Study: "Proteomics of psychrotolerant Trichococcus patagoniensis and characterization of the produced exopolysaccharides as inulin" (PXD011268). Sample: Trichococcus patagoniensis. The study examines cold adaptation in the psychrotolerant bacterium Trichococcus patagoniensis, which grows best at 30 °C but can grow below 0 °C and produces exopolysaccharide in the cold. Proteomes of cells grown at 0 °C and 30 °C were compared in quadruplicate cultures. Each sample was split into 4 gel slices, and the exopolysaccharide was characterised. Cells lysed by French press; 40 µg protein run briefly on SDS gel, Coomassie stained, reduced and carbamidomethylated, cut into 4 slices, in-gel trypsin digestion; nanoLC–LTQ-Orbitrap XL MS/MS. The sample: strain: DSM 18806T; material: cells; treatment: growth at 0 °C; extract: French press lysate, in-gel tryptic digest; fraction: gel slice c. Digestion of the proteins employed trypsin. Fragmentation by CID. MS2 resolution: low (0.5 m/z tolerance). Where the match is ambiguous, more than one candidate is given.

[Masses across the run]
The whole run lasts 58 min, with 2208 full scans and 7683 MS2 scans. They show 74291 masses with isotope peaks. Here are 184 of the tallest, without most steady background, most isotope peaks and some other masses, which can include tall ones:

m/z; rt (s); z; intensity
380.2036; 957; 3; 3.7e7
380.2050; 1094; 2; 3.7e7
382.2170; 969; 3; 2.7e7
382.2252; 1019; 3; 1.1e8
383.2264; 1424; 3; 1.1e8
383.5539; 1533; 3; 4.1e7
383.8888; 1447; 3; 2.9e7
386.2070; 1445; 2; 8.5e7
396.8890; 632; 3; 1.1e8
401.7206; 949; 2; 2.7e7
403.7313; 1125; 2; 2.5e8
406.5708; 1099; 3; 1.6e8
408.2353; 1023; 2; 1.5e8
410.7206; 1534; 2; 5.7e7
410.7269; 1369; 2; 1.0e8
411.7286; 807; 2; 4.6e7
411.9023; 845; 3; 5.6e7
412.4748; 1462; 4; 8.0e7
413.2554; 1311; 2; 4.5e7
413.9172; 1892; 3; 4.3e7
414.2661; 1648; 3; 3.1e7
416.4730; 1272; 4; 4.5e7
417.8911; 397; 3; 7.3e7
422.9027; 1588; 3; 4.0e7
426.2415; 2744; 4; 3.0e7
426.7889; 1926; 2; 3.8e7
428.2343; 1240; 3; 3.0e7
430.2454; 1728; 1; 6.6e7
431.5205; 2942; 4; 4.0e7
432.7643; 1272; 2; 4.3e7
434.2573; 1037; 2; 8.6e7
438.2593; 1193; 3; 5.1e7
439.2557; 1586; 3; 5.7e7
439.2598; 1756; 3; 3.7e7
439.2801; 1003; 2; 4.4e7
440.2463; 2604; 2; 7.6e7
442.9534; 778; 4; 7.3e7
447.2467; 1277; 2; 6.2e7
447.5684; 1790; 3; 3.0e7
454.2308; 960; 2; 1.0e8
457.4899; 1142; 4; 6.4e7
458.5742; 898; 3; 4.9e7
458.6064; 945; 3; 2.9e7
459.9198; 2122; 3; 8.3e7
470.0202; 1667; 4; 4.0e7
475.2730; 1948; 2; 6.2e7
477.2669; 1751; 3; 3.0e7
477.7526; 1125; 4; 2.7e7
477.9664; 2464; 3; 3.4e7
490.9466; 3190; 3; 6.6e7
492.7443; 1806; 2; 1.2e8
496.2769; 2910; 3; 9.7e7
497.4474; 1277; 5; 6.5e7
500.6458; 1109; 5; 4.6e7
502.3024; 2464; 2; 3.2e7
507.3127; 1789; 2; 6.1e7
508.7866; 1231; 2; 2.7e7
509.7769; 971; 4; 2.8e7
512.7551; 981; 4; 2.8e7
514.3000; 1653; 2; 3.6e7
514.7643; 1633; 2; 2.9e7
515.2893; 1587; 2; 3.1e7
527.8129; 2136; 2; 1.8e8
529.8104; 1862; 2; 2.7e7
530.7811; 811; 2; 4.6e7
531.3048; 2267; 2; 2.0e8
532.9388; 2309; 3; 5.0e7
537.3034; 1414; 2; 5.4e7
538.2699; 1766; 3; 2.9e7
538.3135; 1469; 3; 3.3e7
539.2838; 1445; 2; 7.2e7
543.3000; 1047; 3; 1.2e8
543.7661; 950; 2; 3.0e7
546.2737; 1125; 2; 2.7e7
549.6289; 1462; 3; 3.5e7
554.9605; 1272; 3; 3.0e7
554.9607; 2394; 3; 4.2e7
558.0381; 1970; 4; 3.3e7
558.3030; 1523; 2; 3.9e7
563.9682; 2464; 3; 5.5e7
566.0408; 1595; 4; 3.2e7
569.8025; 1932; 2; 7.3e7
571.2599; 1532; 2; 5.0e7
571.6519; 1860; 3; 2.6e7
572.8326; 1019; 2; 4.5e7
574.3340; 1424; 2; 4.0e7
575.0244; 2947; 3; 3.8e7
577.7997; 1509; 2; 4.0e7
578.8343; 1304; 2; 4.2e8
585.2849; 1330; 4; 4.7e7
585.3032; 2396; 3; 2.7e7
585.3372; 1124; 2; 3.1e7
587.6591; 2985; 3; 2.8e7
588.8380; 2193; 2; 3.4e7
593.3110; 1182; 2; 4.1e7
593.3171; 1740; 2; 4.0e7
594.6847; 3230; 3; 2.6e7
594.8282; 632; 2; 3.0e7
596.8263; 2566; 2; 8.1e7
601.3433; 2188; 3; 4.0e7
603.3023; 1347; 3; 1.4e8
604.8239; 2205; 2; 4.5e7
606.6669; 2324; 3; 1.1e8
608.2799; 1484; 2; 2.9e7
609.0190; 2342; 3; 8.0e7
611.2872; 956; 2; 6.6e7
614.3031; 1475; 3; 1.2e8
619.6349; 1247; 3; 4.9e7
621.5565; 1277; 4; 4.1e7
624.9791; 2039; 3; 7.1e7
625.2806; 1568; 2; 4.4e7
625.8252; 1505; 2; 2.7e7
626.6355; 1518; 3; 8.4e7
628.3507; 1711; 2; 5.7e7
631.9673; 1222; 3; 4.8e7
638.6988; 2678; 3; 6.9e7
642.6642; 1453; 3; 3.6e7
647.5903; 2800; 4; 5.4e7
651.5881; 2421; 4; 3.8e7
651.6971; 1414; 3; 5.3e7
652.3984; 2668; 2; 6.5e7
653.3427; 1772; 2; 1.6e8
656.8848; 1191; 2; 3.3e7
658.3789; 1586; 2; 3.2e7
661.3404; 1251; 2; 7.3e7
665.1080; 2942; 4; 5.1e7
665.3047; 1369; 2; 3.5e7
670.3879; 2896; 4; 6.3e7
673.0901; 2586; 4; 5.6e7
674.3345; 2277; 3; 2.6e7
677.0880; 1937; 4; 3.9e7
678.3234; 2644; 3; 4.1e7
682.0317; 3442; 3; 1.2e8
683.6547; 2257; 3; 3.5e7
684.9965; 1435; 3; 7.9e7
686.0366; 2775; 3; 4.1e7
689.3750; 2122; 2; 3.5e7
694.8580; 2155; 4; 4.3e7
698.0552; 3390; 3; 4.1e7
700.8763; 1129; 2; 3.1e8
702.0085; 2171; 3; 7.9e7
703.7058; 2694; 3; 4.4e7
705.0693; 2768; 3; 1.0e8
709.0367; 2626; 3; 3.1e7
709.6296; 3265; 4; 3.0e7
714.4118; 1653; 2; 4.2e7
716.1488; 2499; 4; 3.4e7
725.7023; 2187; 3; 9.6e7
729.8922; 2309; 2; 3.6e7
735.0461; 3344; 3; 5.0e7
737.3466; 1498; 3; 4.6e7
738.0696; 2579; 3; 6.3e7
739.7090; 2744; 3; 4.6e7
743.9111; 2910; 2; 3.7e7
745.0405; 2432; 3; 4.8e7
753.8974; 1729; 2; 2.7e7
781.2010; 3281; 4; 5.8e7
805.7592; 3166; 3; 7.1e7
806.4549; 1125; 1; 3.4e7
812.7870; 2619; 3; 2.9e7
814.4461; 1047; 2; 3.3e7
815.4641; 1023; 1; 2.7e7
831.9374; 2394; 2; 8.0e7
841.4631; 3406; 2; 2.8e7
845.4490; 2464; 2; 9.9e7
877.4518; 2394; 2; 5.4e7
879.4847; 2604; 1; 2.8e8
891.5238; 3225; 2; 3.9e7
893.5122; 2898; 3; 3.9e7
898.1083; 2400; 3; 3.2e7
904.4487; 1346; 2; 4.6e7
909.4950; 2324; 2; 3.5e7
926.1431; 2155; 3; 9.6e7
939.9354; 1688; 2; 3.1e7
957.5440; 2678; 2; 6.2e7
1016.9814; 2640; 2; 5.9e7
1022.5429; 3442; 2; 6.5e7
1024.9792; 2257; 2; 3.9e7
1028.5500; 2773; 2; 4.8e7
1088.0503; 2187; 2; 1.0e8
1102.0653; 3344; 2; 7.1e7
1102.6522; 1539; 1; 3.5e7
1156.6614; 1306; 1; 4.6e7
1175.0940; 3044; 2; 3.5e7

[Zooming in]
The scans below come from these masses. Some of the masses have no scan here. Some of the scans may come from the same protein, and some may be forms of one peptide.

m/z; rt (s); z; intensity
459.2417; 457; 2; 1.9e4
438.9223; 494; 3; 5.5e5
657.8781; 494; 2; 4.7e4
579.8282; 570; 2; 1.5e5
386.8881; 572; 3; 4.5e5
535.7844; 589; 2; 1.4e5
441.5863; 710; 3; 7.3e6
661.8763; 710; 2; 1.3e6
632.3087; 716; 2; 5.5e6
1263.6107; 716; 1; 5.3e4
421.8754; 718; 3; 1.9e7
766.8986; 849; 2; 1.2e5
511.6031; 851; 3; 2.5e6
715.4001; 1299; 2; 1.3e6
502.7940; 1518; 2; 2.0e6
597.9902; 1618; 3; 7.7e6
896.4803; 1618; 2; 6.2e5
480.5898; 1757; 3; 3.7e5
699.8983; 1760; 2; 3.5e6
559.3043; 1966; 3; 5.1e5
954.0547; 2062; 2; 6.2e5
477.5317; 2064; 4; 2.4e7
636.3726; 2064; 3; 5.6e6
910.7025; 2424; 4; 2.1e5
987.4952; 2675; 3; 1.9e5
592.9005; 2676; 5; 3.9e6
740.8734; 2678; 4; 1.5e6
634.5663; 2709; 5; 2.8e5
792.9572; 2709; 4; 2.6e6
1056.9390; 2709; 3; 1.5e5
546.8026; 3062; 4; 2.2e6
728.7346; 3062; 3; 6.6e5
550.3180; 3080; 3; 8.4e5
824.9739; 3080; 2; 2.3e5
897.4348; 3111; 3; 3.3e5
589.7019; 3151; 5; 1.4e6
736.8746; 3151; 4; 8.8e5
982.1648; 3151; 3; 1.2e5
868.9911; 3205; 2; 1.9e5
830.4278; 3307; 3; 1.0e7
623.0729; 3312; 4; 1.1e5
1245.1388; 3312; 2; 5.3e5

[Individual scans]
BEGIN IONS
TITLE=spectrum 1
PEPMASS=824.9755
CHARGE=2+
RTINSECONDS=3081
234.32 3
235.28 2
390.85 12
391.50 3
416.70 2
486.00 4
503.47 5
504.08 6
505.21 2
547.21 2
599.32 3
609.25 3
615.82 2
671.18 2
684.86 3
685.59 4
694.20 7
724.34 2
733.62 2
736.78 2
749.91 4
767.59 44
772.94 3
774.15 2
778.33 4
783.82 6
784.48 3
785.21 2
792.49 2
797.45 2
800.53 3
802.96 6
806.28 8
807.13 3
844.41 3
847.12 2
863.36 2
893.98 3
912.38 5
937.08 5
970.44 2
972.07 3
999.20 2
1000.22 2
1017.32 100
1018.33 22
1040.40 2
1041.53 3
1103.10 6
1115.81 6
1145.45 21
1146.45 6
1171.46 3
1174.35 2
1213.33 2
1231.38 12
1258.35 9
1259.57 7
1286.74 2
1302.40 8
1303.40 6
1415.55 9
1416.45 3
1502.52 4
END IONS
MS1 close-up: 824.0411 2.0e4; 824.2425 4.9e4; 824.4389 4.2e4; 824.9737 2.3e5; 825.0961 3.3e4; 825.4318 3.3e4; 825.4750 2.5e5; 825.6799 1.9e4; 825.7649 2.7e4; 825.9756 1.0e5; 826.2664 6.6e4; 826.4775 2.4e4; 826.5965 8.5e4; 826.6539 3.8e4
Potential peptides:
* DFQLKPFLLEAISK, firm
Protein: DEAD-box ATP-dependent RNA helicase CshB (cshB, A0A2T5ILC8)
Fragment assignments:
390.85,b3
486.00,b4-H2O
504.08,b4
505.21,b4 M+1
767.59,y13 2+
1000.22,y9-NH3
1017.32,y9
1018.33,y9 M+1
1145.45,y10
1146.45,y10 M+1
1213.33,b10-H2O
1231.38,b10
1258.35,y11
1302.40,b11
1303.40,b11 M+1
1415.55,b12
1416.45,b12 M+1
1502.52,b13

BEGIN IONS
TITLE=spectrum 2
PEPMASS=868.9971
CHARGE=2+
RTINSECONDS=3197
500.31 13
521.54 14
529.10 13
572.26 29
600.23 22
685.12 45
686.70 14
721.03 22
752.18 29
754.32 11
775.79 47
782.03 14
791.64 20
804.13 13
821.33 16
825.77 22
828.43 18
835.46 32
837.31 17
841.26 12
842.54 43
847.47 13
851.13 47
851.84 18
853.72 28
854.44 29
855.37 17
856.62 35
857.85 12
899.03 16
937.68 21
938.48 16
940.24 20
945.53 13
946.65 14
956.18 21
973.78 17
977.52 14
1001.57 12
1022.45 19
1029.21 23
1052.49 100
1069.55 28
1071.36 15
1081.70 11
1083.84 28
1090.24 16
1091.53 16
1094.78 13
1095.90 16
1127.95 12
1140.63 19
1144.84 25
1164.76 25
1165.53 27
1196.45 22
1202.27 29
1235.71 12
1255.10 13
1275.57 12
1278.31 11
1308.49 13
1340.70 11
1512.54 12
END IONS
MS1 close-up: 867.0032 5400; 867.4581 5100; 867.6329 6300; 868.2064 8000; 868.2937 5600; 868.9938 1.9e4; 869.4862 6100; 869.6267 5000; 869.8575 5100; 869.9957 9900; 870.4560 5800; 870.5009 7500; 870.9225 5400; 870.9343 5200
Potential peptides: no peptide assigned

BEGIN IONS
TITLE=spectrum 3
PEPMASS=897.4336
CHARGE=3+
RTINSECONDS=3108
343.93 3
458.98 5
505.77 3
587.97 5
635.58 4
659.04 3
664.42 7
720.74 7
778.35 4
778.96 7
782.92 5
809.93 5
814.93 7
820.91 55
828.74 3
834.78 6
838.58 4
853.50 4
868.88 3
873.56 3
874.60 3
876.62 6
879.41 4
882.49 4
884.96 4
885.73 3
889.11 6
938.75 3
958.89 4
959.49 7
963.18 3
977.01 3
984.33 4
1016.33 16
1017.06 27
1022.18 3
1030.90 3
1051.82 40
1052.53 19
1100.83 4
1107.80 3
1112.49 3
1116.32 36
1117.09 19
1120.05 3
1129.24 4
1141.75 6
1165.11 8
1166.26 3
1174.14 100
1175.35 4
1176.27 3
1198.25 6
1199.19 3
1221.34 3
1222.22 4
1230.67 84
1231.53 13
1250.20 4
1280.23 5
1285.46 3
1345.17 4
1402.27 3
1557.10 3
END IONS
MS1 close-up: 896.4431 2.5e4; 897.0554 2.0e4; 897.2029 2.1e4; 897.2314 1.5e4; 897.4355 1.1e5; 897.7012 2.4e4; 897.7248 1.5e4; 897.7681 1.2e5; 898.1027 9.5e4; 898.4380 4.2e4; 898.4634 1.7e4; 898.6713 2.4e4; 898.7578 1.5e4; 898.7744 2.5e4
Potential peptides:
* MVIDEADM(ox)TLDLGFLHDVDQIAGR, firm
Protein: DEAD-box ATP-dependent RNA helicase CshB (cshB, A0A2T5ILC8)
Fragment assignments:
505.77,y9 2+
664.42,y12 2+
778.35,y14 2+
820.91,y22 3+
873.56,y8
1016.33,b18 2+ or y18 2+
1051.82,y19 2+
1116.32,y20 2+
1165.11,y21-H2O 2+
1174.14,y21 2+
1230.67,y22 2+
1280.23,y23 2+

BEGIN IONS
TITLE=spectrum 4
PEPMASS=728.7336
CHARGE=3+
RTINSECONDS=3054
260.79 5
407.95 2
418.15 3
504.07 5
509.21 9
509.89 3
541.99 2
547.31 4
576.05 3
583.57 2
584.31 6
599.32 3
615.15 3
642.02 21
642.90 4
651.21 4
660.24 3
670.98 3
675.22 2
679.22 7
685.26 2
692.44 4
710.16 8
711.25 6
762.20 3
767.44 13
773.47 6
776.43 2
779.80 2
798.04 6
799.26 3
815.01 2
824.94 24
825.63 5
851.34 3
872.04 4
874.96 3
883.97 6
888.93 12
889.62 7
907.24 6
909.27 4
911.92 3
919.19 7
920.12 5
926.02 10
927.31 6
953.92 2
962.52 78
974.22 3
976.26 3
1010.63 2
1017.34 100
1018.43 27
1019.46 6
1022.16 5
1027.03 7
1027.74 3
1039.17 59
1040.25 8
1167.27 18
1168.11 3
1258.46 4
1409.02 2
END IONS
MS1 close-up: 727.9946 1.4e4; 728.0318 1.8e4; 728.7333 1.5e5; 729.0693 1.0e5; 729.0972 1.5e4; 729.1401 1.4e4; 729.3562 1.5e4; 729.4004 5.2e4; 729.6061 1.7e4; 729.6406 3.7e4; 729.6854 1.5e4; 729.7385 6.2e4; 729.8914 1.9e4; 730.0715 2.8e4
Compared with scan 1, this peptide measures about 535.24 Da heavier. Recurring here: that scan's y9, y11 and y13 2+. Moved by the same mass: scan 1's b3 to 926.02 (b7 here), b4 to 1039.17 (b8 here).
Potential peptides:
* MEFKDFQLKPFLLEAISK, firm
Protein: DEAD-box ATP-dependent RNA helicase CshB (cshB, A0A2T5ILC8)
Fragment assignments:
260.79,b2
407.95,b3
418.15,y4
509.21,y9 2+
642.02,y16 3+ or y6-H2O
660.24,y6
767.44,y13 2+
798.04,b6
824.94,y14 2+
888.93,y15 2+
919.19,b15 2+
926.02,b7
962.52,y16 2+
1017.34,y9
1018.43,y9 M+1
1022.16,b8-NH3
1027.03,y17 2+
1039.17,b8
1040.25,b8 M+1
1167.27,b9
1168.11,b9 M+1
1258.46,y11

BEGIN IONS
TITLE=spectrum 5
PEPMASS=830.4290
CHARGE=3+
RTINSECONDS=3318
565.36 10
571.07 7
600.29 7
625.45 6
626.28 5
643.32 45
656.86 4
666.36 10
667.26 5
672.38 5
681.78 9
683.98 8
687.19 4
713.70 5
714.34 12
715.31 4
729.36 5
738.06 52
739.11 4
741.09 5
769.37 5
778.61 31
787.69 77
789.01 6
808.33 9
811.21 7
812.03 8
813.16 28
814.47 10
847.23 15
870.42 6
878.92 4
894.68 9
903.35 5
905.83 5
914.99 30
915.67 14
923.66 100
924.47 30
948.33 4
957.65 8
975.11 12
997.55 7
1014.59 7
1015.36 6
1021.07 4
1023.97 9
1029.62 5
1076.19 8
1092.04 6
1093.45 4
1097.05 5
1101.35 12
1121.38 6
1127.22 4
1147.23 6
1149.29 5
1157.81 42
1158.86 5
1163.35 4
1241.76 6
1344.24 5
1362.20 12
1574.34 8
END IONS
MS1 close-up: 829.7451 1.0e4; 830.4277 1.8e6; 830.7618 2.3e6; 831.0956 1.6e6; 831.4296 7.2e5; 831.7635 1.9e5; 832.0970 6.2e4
Potential peptides:
* ELAEQLYQTASQLVSNAPEEIR, firm
Protein: DEAD-box ATP-dependent RNA helicase CshB (cshB, A0A2T5ILC8)
Fragment assignments:
571.07,b5
643.32,y5
681.78,b12 2+
683.98,b6
714.34,y6
715.31,y6 M+1
738.06,b13 2+
778.61,b14-H2O 2+
787.69,b14 2+
813.16,y15-NH3 2+ or y15-H2O 2+
847.23,b7
894.68,y16-NH3 2+ or y16-H2O 2+
903.35,y16 2+
914.99,y8
923.66,b17 2+
975.11,b8
1023.97,y18 2+
1076.19,b9
1101.35,b20 2+
1127.22,y10
1147.23,b10
1157.81,b21 2+
1362.20,b12
1574.34,b14

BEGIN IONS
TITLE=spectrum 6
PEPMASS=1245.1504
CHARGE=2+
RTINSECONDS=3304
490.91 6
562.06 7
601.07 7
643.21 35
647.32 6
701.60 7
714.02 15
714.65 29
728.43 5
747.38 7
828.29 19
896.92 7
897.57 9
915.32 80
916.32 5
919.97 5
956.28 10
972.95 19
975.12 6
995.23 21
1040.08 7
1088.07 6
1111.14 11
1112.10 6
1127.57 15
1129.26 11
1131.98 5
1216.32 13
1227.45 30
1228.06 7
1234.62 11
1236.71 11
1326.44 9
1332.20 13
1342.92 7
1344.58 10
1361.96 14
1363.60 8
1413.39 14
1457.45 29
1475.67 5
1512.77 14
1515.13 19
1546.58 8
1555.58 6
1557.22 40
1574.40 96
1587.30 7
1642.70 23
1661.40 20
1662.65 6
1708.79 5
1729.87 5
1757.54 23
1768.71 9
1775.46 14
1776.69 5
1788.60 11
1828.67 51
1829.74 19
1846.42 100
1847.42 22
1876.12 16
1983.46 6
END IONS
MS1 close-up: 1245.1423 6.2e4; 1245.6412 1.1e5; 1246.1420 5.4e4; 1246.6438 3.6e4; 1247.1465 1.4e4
Same neutral mass as scan 5, at another charge and at about the same time. Shared peaks include scan 5's b8, b14, y5, y6, y8 and y10.
Potential peptides:
* ELAEQLYQTASQLVSNAPEEIR, good
Protein: DEAD-box ATP-dependent RNA helicase CshB (cshB, A0A2T5ILC8)
Fragment assignments:
643.21,y5
714.02,y6
828.29,y7
915.32,y8
916.32,y8 M+1
975.12,b8
1127.57,y10
1129.26,b10-H2O
1216.32,b11-H2O
1234.62,b11
1344.58,b12-H2O
1413.39,y13
1457.45,b13-H2O
1475.67,b13
1546.58,a14
1574.40,b14
1642.70,y15
1757.54,b16-H2O
1788.60,y16-NH3
1828.67,b17-H2O

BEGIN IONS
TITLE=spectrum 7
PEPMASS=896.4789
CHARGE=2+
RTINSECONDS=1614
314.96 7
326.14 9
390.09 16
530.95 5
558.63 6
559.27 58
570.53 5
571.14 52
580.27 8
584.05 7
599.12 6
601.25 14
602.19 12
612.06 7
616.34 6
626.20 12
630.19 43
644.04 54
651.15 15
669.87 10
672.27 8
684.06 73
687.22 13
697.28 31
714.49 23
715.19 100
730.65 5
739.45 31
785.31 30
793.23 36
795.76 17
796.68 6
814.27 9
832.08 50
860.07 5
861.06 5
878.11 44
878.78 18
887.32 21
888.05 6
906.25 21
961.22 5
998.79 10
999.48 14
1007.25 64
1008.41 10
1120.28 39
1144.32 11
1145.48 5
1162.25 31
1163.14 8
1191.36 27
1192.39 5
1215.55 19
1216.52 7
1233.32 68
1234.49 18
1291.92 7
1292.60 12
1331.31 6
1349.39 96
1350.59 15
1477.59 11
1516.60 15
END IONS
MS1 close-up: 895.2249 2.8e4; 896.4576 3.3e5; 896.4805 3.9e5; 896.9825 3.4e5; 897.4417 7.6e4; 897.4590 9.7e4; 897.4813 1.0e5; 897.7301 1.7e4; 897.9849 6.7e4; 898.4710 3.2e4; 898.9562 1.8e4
Potential peptides:
* SNLKGTAITLYAPGEEK, firm
Protein: DEAD-box ATP-dependent RNA helicase CshB (cshB, A0A2T5ILC8)
Fragment assignments:
314.96,b3
559.27,y5
584.05,b6-NH3
601.25,b6
612.06,y6-H2O
630.19,y6
644.04,a7
672.27,b7
739.45,y14 2+
785.31,b8
793.23,y7
795.76,y15 2+
887.32,precursor-H2O 2+
906.25,y8
999.48,b10
1007.25,y9
1008.41,y9 M+1
1120.28,y10
1144.32,b11-H2O
1162.25,b11
1163.14,b11 M+1
1191.36,y11
1192.39,y11 M+1
1215.55,b12-H2O
1233.32,b12
1234.49,b12 M+1
1292.60,y12
1331.31,y13-H2O
1349.39,y13
1350.59,y13 M+1
1477.59,y14
1516.60,b15

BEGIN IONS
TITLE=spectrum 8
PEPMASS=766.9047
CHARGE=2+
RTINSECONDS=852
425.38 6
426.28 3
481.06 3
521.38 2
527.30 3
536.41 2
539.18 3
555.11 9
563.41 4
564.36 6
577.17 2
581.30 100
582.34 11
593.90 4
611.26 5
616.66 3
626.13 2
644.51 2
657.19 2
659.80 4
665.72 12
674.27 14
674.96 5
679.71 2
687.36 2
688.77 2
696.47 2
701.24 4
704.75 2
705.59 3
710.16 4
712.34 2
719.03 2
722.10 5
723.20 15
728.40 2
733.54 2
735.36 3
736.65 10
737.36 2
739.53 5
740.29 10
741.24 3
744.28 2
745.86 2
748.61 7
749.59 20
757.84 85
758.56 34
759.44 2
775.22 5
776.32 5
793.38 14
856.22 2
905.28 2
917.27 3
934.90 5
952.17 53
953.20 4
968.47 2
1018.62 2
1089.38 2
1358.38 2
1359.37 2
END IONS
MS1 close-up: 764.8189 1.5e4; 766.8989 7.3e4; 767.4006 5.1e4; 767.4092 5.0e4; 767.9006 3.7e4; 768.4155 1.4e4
Potential peptides:
* NAPSQLEPDHRIR, firm
Protein: DEAD-box ATP-dependent RNA helicase CshB (cshB, A0A2T5ILC8)
Fragment assignments:
481.06,b5-NH3
564.36,y4-NH3
581.30,y4
582.34,y4 M+1
611.26,b6
674.27,y11 2+
712.34,a7
723.20,b7-NH3
740.29,b7
741.24,b7 M+1
757.84,precursor-H2O 2+
776.32,y6-NH3
793.38,y6
1089.38,b10

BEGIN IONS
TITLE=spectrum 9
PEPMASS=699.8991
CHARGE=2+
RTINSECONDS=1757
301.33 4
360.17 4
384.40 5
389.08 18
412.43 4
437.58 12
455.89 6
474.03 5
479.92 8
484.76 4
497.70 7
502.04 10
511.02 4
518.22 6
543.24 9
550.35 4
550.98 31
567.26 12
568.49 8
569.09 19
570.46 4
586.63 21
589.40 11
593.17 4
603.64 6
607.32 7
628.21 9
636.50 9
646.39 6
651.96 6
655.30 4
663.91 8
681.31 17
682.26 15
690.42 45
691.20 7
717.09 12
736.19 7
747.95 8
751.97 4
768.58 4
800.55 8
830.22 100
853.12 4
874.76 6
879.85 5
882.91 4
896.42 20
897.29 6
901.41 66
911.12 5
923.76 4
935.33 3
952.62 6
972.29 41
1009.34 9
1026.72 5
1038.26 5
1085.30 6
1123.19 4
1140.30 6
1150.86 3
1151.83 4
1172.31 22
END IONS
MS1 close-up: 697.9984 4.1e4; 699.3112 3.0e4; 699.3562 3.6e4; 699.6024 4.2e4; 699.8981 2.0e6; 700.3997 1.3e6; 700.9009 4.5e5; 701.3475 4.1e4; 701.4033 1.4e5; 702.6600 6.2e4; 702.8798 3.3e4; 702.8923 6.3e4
Potential peptides:
* IISIAAPESQLEK, firm
Protein: Beta sliding clamp (C8U37_11353, A0A2T5IIJ4)
Fragment assignments:
389.08,y3
543.24,y10 2+
569.09,b6
586.63,y11 2+
690.42,precursor-H2O 2+
830.22,y7
901.41,y8
972.29,y9
1085.30,y10
1172.31,y11

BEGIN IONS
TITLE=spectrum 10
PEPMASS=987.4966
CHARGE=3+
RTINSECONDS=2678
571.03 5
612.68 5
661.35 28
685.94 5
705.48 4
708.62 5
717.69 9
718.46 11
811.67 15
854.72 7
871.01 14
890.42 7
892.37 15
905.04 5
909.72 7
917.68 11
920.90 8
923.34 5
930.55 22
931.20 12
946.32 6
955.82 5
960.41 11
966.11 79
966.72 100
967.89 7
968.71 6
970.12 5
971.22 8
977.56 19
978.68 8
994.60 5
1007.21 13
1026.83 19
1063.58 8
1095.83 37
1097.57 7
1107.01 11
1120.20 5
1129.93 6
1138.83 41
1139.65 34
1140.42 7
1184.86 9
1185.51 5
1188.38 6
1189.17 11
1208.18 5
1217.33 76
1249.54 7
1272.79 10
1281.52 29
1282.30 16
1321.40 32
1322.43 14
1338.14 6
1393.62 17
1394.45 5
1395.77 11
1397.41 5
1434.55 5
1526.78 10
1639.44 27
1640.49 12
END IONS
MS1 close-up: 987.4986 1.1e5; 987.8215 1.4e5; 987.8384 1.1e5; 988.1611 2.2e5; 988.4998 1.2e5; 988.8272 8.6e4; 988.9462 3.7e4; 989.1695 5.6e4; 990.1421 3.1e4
Potential peptides:
* GIDIEGVSHVINYELPKDM(ox)EFFVHR, firm
Protein: DEAD-box ATP-dependent RNA helicase CshB (cshB, A0A2T5ILC8)
Fragment assignments:
612.68,y9 2+
661.35,y10 2+
717.69,y11 2+
892.37,y22 3+
920.90,y14 2+
977.56,y15 2+
1007.21,b10
1026.83,y16 2+
1095.83,y17 2+
1129.93,y18-H2O 2+
1138.83,y18 2+
1188.38,y19 2+
1217.33,y20 2+
1281.52,y21 2+
1321.40,y10
1322.43,y10 M+1
1338.14,y22 2+
1393.62,b24 2+
1395.77,y23 2+
1397.41,b13
1434.55,y11
1639.44,b15
1640.49,b15 M+1

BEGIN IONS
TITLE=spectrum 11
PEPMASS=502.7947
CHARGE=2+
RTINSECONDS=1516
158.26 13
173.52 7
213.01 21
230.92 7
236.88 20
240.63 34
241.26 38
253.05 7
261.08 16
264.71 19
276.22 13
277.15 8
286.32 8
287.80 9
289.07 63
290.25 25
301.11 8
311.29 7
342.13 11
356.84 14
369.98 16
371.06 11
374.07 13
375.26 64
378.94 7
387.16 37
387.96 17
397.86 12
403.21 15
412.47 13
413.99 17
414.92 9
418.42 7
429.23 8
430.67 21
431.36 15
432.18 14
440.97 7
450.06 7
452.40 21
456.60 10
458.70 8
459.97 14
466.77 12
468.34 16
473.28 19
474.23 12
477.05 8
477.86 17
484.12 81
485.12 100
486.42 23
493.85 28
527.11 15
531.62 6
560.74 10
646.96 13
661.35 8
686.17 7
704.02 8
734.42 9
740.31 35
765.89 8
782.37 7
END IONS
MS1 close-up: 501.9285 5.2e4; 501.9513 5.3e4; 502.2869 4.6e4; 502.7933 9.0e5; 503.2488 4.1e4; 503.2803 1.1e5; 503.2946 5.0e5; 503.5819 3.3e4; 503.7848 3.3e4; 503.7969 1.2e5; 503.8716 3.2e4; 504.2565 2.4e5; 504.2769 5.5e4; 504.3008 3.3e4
Potential peptides:
* TYNVIIPGK, good
Protein: Beta sliding clamp (C8U37_11353, A0A2T5IIJ4)
Fragment assignments:
236.88,a2
264.71,b2
301.11,y3
378.94,b3
413.99,y4
450.06,a4
459.97,b4-H2O
477.86,b4
493.85,precursor-H2O 2+
527.11,y5
686.17,b6-H2O
704.02,b6
740.31,y7

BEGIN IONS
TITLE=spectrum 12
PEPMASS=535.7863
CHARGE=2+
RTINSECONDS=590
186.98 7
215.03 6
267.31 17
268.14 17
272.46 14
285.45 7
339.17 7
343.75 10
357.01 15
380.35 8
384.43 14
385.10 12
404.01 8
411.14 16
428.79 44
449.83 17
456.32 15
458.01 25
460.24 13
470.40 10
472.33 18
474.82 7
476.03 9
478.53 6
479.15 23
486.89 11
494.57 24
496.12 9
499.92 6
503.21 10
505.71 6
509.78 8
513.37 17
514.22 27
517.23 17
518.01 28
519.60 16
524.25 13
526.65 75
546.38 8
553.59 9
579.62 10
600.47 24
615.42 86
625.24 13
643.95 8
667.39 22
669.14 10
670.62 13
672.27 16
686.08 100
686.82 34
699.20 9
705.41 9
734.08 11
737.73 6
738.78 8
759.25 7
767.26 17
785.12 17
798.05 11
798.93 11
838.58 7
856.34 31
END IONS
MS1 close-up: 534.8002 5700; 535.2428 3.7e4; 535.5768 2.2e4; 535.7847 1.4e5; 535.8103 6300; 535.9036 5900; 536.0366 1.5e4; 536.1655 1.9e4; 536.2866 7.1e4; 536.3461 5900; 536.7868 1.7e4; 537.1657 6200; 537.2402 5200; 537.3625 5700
Potential peptides:
* LTAVATDSHR, firm
Protein: Beta sliding clamp (C8U37_11353, A0A2T5IIJ4)
Fragment assignments:
186.98,a2
215.03,b2
343.75,y6 2+
385.10,b4
428.79,y8 2+
456.32,b5
479.15,y9 2+
496.12,y4-H2O
514.22,y4
526.65,precursor-H2O 2+
615.42,y5
672.27,b7
686.08,y6
759.25,b8
767.26,y7-H2O
785.12,y7
856.34,y8

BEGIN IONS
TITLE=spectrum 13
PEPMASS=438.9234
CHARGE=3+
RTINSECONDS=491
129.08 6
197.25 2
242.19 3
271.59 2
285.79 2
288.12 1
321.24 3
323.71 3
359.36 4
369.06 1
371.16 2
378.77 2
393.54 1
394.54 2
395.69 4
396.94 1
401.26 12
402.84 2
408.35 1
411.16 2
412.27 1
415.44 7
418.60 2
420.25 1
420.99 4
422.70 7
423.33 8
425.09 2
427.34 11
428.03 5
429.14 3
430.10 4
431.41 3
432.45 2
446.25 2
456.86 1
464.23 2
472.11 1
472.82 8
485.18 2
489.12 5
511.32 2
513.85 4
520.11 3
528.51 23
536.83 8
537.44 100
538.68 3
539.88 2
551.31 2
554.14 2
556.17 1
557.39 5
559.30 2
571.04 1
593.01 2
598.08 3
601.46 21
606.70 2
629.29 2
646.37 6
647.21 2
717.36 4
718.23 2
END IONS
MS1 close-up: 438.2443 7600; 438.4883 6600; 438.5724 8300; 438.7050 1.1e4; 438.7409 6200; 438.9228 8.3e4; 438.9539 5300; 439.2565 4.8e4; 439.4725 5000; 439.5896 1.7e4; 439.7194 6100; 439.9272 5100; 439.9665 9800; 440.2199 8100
Potential peptides:
* LKENIASQQKR, firm
Protein: DEAD-box ATP-dependent RNA helicase CshB (cshB, A0A2T5ILC8)
Fragment assignments:
242.19,b2
323.71,y5 2+
359.36,y6 2+
401.26,y10 3+
431.41,y3
472.82,y8 2+
485.18,b4
528.51,y9-H2O 2+
537.44,y9 2+
601.46,y10 2+
646.37,y5
647.21,y5 M+1
717.36,y6
718.23,y6 M+1

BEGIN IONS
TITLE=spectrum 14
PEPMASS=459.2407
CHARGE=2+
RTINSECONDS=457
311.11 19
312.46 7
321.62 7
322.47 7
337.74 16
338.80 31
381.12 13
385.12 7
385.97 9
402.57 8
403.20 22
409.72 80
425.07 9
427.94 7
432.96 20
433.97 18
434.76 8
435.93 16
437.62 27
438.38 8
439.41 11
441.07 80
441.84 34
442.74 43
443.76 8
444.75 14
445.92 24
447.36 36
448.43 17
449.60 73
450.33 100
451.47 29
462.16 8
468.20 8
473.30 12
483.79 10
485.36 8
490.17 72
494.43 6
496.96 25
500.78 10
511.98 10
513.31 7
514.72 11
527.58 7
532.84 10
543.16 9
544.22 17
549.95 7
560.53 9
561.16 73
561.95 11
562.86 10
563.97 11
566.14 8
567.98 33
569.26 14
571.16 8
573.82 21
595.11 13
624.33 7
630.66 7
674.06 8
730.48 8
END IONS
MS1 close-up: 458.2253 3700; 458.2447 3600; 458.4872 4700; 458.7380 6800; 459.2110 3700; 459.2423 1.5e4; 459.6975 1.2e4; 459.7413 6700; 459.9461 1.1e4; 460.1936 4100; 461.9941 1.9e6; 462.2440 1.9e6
Potential peptides:
* ENIASQQK, tentative
Protein: DEAD-box ATP-dependent RNA helicase CshB (cshB, A0A2T5ILC8), if the peptide is right
Fragment assignments:
337.74,y6 2+
385.12,y3-H2O
403.20,y3
450.33,precursor-H2O 2+
490.17,y4
561.16,y5

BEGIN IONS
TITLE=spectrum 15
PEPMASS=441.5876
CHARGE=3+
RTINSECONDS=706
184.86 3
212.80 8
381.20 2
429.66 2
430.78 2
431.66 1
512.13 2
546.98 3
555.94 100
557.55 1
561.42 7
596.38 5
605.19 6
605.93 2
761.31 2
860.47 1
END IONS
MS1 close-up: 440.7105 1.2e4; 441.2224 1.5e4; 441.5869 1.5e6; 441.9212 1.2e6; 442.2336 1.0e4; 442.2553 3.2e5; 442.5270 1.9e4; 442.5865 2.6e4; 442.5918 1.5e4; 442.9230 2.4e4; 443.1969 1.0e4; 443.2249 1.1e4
Potential peptides:
* IVSYVGGTDKKR, firm
Protein: DEAD-box ATP-dependent RNA helicase CshB (cshB, A0A2T5ILC8)
Fragment assignments:
430.78,y8 2+
512.13,y9 2+
546.98,y10-H2O 2+
555.94,y10 2+
596.38,y11-H2O 2+
605.19,y11 2+
761.31,y7
860.47,y8

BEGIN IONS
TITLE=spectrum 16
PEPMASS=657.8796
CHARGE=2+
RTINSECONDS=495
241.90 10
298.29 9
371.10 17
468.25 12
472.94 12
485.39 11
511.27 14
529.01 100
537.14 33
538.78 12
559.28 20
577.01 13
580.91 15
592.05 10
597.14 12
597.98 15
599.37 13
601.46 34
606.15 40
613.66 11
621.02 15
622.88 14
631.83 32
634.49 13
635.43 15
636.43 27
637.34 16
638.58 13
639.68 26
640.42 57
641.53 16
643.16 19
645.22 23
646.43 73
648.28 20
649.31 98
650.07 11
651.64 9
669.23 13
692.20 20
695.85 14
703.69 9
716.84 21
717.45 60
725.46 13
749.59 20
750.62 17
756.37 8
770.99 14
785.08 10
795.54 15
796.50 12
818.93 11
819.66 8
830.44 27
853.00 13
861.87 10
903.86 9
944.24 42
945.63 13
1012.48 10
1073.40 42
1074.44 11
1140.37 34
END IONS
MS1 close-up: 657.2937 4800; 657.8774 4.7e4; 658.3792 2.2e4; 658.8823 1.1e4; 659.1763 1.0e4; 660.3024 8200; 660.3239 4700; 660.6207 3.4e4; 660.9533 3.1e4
Same neutral mass as scan 13, in a different charge state and at about the same time. The peaks in common include scan 13's b4, y5, y6, y8 2+, y9 2+ and y10 2+.
Potential peptides:
* LKENIASQQKR, firm
Protein: DEAD-box ATP-dependent RNA helicase CshB (cshB, A0A2T5ILC8)
Fragment assignments:
371.10,b3
468.25,b4-NH3
472.94,y8 2+
485.39,b4
537.14,y9 2+
559.28,y4
601.46,y10 2+
646.43,y5
669.23,b6
717.45,y6
756.37,b7
830.44,y7
944.24,y8
1012.48,b9
1073.40,y9
1074.44,y9 M+1
1140.37,b10

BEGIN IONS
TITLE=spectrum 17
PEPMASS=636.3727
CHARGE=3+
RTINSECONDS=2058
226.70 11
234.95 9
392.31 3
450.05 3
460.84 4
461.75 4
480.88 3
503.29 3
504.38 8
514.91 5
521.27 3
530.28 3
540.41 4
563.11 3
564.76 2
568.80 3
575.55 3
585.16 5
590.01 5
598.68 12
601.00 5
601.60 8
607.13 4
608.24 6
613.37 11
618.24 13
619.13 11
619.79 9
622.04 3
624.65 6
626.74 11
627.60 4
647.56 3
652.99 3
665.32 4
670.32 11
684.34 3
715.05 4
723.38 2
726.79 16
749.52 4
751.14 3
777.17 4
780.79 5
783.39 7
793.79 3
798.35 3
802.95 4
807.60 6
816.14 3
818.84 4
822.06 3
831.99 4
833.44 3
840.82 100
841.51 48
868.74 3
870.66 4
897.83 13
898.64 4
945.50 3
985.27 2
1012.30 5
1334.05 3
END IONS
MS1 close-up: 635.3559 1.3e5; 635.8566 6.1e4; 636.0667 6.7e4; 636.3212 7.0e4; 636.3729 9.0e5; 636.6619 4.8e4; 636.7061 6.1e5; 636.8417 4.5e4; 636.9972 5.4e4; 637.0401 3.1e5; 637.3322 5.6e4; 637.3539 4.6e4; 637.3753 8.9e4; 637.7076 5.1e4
Potential peptides:
* ILDLINEQALKIHTASK, firm
Protein: DEAD-box ATP-dependent RNA helicase CshB (cshB, A0A2T5ILC8)
Fragment assignments:
598.68,y16 3+
613.37,y11 2+
618.24,b11-NH3 2+
626.74,b11 2+
670.32,y12 2+
726.79,y13 2+
840.82,y15 2+
897.83,y16 2+

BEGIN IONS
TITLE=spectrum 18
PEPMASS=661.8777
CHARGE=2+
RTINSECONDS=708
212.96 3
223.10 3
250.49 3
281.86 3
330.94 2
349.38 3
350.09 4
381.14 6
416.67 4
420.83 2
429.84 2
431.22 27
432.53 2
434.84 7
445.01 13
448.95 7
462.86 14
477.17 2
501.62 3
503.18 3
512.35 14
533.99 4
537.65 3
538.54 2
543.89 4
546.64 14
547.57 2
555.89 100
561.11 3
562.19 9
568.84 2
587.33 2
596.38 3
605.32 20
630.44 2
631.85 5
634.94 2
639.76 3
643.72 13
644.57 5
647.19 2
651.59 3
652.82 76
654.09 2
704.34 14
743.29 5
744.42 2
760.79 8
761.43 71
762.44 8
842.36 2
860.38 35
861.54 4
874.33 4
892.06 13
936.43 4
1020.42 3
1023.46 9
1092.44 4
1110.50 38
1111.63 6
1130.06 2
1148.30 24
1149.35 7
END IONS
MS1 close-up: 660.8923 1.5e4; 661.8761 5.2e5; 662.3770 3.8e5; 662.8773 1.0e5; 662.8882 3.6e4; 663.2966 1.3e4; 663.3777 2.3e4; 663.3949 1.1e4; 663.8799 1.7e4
Same neutral mass as scan 15, at another charge and at about the same time. Recurring here: scan 15's y7, y8, y9 2+, y10 2+ and y11 2+.
Potential peptides:
* IVSYVGGTDKKR, firm
Protein: DEAD-box ATP-dependent RNA helicase CshB (cshB, A0A2T5ILC8)
Fragment assignments:
212.96,b2
381.14,y7 2+
431.22,y3
445.01,b4-H2O
512.35,y9 2+
546.64,y10-H2O 2+
555.89,y10 2+
562.19,b5
605.32,y11 2+
647.19,y5
652.82,precursor-H2O 2+
704.34,y6
743.29,y7-H2O
744.42,y7-H2O M+1
761.43,y7
762.44,y7 M+1
842.36,y8-H2O
860.38,y8
861.54,y8 M+1
874.33,b9-H2O
1020.42,b10
1023.46,y9
1092.44,y10-H2O
1110.50,y10
1111.63,y10 M+1

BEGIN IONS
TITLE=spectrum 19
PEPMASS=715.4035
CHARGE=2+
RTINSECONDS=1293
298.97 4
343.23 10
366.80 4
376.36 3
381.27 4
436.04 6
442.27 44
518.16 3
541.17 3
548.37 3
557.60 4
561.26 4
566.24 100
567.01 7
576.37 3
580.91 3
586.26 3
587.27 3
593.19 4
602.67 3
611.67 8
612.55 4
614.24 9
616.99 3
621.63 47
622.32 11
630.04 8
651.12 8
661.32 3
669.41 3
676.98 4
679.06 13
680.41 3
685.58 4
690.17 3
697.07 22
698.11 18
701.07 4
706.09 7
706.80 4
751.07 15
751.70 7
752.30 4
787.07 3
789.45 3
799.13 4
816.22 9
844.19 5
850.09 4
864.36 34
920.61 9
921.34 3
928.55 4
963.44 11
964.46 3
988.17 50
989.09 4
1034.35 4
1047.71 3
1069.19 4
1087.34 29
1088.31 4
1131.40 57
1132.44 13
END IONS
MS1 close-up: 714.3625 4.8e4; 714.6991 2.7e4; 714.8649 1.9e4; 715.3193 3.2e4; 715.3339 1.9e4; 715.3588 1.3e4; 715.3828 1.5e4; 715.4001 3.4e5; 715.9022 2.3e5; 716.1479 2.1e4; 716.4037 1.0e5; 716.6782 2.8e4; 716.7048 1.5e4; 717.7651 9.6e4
Potential peptides:
* GIQPAVLHGDVPAR, firm
Protein: DEAD-box ATP-dependent RNA helicase CshB (cshB, A0A2T5ILC8)
Fragment assignments:
298.97,b3
343.23,y3
442.27,y4
548.37,b6-H2O
566.24,b6
614.24,y6
661.32,b7-H2O
751.07,y7
816.22,b8
864.36,y8
963.44,y9
964.46,y9 M+1
988.17,b10
989.09,b10 M+1
1034.35,y10
1087.34,b11
1088.31,b11 M+1
1131.40,y11
1132.44,y11 M+1

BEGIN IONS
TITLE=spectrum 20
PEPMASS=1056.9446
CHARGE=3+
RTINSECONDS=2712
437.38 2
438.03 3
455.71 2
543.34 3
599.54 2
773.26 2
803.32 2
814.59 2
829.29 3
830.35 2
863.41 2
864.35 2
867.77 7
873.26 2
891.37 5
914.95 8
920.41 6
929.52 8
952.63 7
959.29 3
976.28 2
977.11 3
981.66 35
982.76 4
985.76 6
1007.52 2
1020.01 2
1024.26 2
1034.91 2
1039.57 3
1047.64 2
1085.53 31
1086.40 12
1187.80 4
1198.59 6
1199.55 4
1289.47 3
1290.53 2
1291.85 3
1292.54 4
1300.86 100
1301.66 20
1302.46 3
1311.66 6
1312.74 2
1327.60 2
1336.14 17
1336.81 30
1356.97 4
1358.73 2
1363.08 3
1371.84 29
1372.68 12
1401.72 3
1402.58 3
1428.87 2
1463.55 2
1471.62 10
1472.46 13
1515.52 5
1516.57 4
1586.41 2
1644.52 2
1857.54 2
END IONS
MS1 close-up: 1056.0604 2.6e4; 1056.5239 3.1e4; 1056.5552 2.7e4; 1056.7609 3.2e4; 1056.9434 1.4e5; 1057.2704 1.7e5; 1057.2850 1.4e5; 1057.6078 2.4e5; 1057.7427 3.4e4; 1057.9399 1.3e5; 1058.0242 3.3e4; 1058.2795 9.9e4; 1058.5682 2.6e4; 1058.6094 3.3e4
Potential peptides:
* IISIAAPESQLEKTYNVIIPGKSLVELSR, good
Protein: Beta sliding clamp (C8U37_11353, A0A2T5IIJ4)
Fragment assignments:
543.34,y10 2+
803.32,y7
864.35,b9-H2O
920.41,b17-H2O 2+
929.52,b17 2+
952.63,y26 3+
959.29,y17 2+
981.66,y27 3+
1085.53,y10
1086.40,y10 M+1
1187.80,y21 2+
1198.59,y11
1199.55,y11 M+1
1300.86,y23 2+
1311.66,y12
1312.74,y12 M+1
1336.14,y24 2+
1371.84,y25 2+
1471.62,y27 2+

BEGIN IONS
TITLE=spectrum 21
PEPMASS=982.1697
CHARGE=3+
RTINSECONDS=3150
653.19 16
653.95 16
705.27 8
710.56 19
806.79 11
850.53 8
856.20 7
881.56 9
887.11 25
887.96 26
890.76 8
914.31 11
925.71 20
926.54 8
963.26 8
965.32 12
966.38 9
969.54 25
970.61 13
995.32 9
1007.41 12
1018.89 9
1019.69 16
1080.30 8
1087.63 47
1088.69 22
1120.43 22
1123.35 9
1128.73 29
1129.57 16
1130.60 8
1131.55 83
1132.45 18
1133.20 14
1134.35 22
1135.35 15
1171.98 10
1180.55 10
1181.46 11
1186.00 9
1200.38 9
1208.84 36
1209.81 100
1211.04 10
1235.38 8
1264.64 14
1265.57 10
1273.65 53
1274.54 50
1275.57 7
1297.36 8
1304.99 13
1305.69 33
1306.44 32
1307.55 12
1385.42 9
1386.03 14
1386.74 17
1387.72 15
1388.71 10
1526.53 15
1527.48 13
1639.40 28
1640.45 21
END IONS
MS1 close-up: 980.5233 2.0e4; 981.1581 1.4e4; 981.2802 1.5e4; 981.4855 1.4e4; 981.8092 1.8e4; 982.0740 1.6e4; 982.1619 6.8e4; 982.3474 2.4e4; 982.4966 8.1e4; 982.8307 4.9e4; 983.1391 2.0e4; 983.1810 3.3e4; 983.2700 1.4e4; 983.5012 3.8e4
Relative to scan 10, the neutral mass is about 15.98 Da lighter. Shared peaks include scan 10's b10. Moved by the same mass, divided by the ion's charge: scan 10's b24 2+ to 1386.03, y10 to 1305.69, y15 2+ to 969.54, y16 2+ to 1018.89, y17 2+ to 1087.63.
Potential peptides:
* GIDIEGVSHVINYELPKDMEFFVHR, firm
Protein: DEAD-box ATP-dependent RNA helicase CshB (cshB, A0A2T5ILC8)
Fragment assignments:
705.27,y5
856.20,y13 2+
925.71,y23 3+
963.26,y24 3+
965.32,y7
966.38,y7 M+1
969.54,y15 2+
1007.41,b10
1018.89,y16 2+
1080.30,y8
1087.63,y17 2+
1120.43,b11 or b20 2+
1131.55,y18 2+
1180.55,y19 2+
1208.84,y20 2+ or y9
1273.65,y21 2+
1305.69,y10
1386.03,b24 2+
1526.53,b14
1527.48,b14 M+1

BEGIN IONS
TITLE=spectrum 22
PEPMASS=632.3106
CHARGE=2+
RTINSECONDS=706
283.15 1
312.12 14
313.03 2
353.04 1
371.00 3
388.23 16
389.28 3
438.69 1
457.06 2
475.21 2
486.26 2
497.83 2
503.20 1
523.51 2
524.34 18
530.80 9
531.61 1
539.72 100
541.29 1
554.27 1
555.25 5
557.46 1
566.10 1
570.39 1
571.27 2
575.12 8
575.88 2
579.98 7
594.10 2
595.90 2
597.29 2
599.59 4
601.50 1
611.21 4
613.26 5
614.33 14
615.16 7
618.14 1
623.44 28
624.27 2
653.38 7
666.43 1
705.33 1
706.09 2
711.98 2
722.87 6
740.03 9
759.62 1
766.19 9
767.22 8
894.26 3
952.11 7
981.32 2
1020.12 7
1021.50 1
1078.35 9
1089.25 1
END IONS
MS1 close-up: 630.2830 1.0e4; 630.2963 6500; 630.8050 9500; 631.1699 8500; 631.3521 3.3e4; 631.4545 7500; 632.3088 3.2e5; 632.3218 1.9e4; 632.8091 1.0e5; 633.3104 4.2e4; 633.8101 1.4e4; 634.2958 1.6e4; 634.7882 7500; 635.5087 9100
Against scan 8, the neutral mass is about 269.19 Da lighter. Recurring here: that scan's b6 and b7. Shifted by that mass, divided by the ion's charge: scan 8's y4 to 312.12 (y2 here), y6 to 524.34 (y4 here), y11 2+ to 539.72 (y9 2+ here).
Potential peptides:
* NAPSQLEPDHR, firm
Protein: DEAD-box ATP-dependent RNA helicase CshB (cshB, A0A2T5ILC8)
Fragment assignments:
312.12,y2
524.34,y4
530.80,y9-H2O 2+
539.72,y9 2+
575.12,y10 2+
594.10,b6-NH3
611.21,b6
623.44,precursor-H2O 2+
740.03,b7
766.19,y6
894.26,y7
952.11,b9
981.32,y8
1078.35,y9

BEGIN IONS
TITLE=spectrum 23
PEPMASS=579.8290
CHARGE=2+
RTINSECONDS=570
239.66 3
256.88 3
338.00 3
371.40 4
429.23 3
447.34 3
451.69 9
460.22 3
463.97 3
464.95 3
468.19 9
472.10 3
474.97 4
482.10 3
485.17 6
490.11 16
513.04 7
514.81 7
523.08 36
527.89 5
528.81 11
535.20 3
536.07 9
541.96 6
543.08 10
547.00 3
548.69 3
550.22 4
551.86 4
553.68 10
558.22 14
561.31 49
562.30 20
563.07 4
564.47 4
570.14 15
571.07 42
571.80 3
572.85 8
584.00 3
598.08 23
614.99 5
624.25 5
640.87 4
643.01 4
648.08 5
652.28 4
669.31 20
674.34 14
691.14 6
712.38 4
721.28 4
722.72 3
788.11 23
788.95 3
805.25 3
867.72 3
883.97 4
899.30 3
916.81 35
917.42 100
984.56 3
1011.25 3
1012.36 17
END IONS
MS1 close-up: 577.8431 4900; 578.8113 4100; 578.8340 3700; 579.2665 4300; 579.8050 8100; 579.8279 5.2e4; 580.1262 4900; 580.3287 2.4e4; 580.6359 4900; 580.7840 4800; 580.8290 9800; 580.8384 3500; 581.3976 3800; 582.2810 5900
Against scan 16, this peptide measures about 156.10 Da lighter. Shared peaks include that scan's b4, b6 and b9. Shifted by that mass: scan 16's y5 to 490.11 (y4 here), y6 to 561.31 (y5 here), y7 to 674.34 (y6 here), y8 to 788.11 (y7 here), y9 to 917.42 (y8 here).
Potential peptides:
* LKENIASQQK, firm
Protein: DEAD-box ATP-dependent RNA helicase CshB (cshB, A0A2T5ILC8)
Fragment assignments:
468.19,b4-NH3
472.10,y4-H2O
485.17,b4
490.11,y4
523.08,y9 2+
543.08,y5-H2O
561.31,y5
562.30,y5 M+1
571.07,precursor-H2O 2+
598.08,b5
652.28,b6-NH3
669.31,b6
674.34,y6
788.11,y7
788.95,y7 M+1
899.30,y8-H2O
917.42,y8
1012.36,b9

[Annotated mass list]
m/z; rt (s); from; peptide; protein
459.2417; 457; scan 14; ENIASQQK (uncertain); cshB, if the peptide is right
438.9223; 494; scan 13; LKENIASQQKR; cshB
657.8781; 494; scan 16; LKENIASQQKR; cshB
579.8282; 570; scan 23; LKENIASQQK; cshB
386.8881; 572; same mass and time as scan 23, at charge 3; LKENIASQQK; cshB
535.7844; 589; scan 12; LTAVATDSHR; Beta sliding clamp (A0A2T5IIJ4)
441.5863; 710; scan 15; IVSYVGGTDKKR; cshB
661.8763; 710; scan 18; IVSYVGGTDKKR; cshB
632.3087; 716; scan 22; NAPSQLEPDHR; cshB
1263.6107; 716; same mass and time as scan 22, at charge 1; NAPSQLEPDHR; cshB
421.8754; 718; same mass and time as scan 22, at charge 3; NAPSQLEPDHR; cshB
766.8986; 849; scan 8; NAPSQLEPDHRIR; cshB
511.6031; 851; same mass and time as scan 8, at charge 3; NAPSQLEPDHRIR; cshB
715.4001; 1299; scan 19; GIQPAVLHGDVPAR; cshB
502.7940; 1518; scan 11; TYNVIIPGK; Beta sliding clamp (A0A2T5IIJ4)
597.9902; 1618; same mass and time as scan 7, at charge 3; SNLKGTAITLYAPGEEK; cshB
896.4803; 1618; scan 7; SNLKGTAITLYAPGEEK; cshB
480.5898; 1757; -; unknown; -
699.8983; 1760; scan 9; IISIAAPESQLEK; Beta sliding clamp (A0A2T5IIJ4)
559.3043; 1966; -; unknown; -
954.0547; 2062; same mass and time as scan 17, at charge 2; ILDLINEQALKIHTASK; cshB
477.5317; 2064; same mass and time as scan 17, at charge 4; ILDLINEQALKIHTASK; cshB
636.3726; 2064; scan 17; ILDLINEQALKIHTASK; cshB
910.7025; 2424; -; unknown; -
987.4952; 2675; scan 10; GIDIEGVSHVINYELPKDM(ox)EFFVHR; cshB
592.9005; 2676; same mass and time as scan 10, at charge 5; GIDIEGVSHVINYELPKDM(ox)EFFVHR; cshB
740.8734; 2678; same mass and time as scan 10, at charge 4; GIDIEGVSHVINYELPKDM(ox)EFFVHR; cshB
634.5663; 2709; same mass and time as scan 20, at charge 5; IISIAAPESQLEKTYNVIIPGKSLVELSR; Beta sliding clamp (A0A2T5IIJ4)
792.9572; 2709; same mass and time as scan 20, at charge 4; IISIAAPESQLEKTYNVIIPGKSLVELSR; Beta sliding clamp (A0A2T5IIJ4)
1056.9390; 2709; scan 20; IISIAAPESQLEKTYNVIIPGKSLVELSR; Beta sliding clamp (A0A2T5IIJ4)
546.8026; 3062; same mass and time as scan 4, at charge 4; MEFKDFQLKPFLLEAISK; cshB
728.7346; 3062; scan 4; MEFKDFQLKPFLLEAISK; cshB
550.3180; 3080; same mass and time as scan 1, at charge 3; DFQLKPFLLEAISK; cshB
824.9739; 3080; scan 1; DFQLKPFLLEAISK; cshB
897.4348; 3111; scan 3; MVIDEADM(ox)TLDLGFLHDVDQIAGR; cshB
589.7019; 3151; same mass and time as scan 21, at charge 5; GIDIEGVSHVINYELPKDMEFFVHR; cshB
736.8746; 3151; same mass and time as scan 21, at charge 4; GIDIEGVSHVINYELPKDMEFFVHR; cshB
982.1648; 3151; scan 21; GIDIEGVSHVINYELPKDMEFFVHR; cshB
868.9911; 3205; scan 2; unknown; -
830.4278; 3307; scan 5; ELAEQLYQTASQLVSNAPEEIR; cshB
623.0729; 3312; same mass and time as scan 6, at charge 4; ELAEQLYQTASQLVSNAPEEIR; cshB
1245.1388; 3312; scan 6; ELAEQLYQTASQLVSNAPEEIR; cshB

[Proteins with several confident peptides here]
- Scans 1, 3, 4, 5, 6, 7, 8, 10, 13, 15, 16, 17, 18, 19, 21, 22 and 23: 13 peptides of DEAD-box ATP-dependent RNA helicase CshB (cshB, A0A2T5ILC8). These scans cover residues 1-18, 80-113, 133-173, 266-279, 305-329, 336-352, 387-399 and 417-427 of its 438 residues. Scan 14 may belong here too.
- Scans 9, 11, 12 and 20: 4 peptides of Beta sliding clamp (C8U37_11353, A0A2T5IIJ4). These scans cover residues 173-182 and 187-215 of its 383 residues.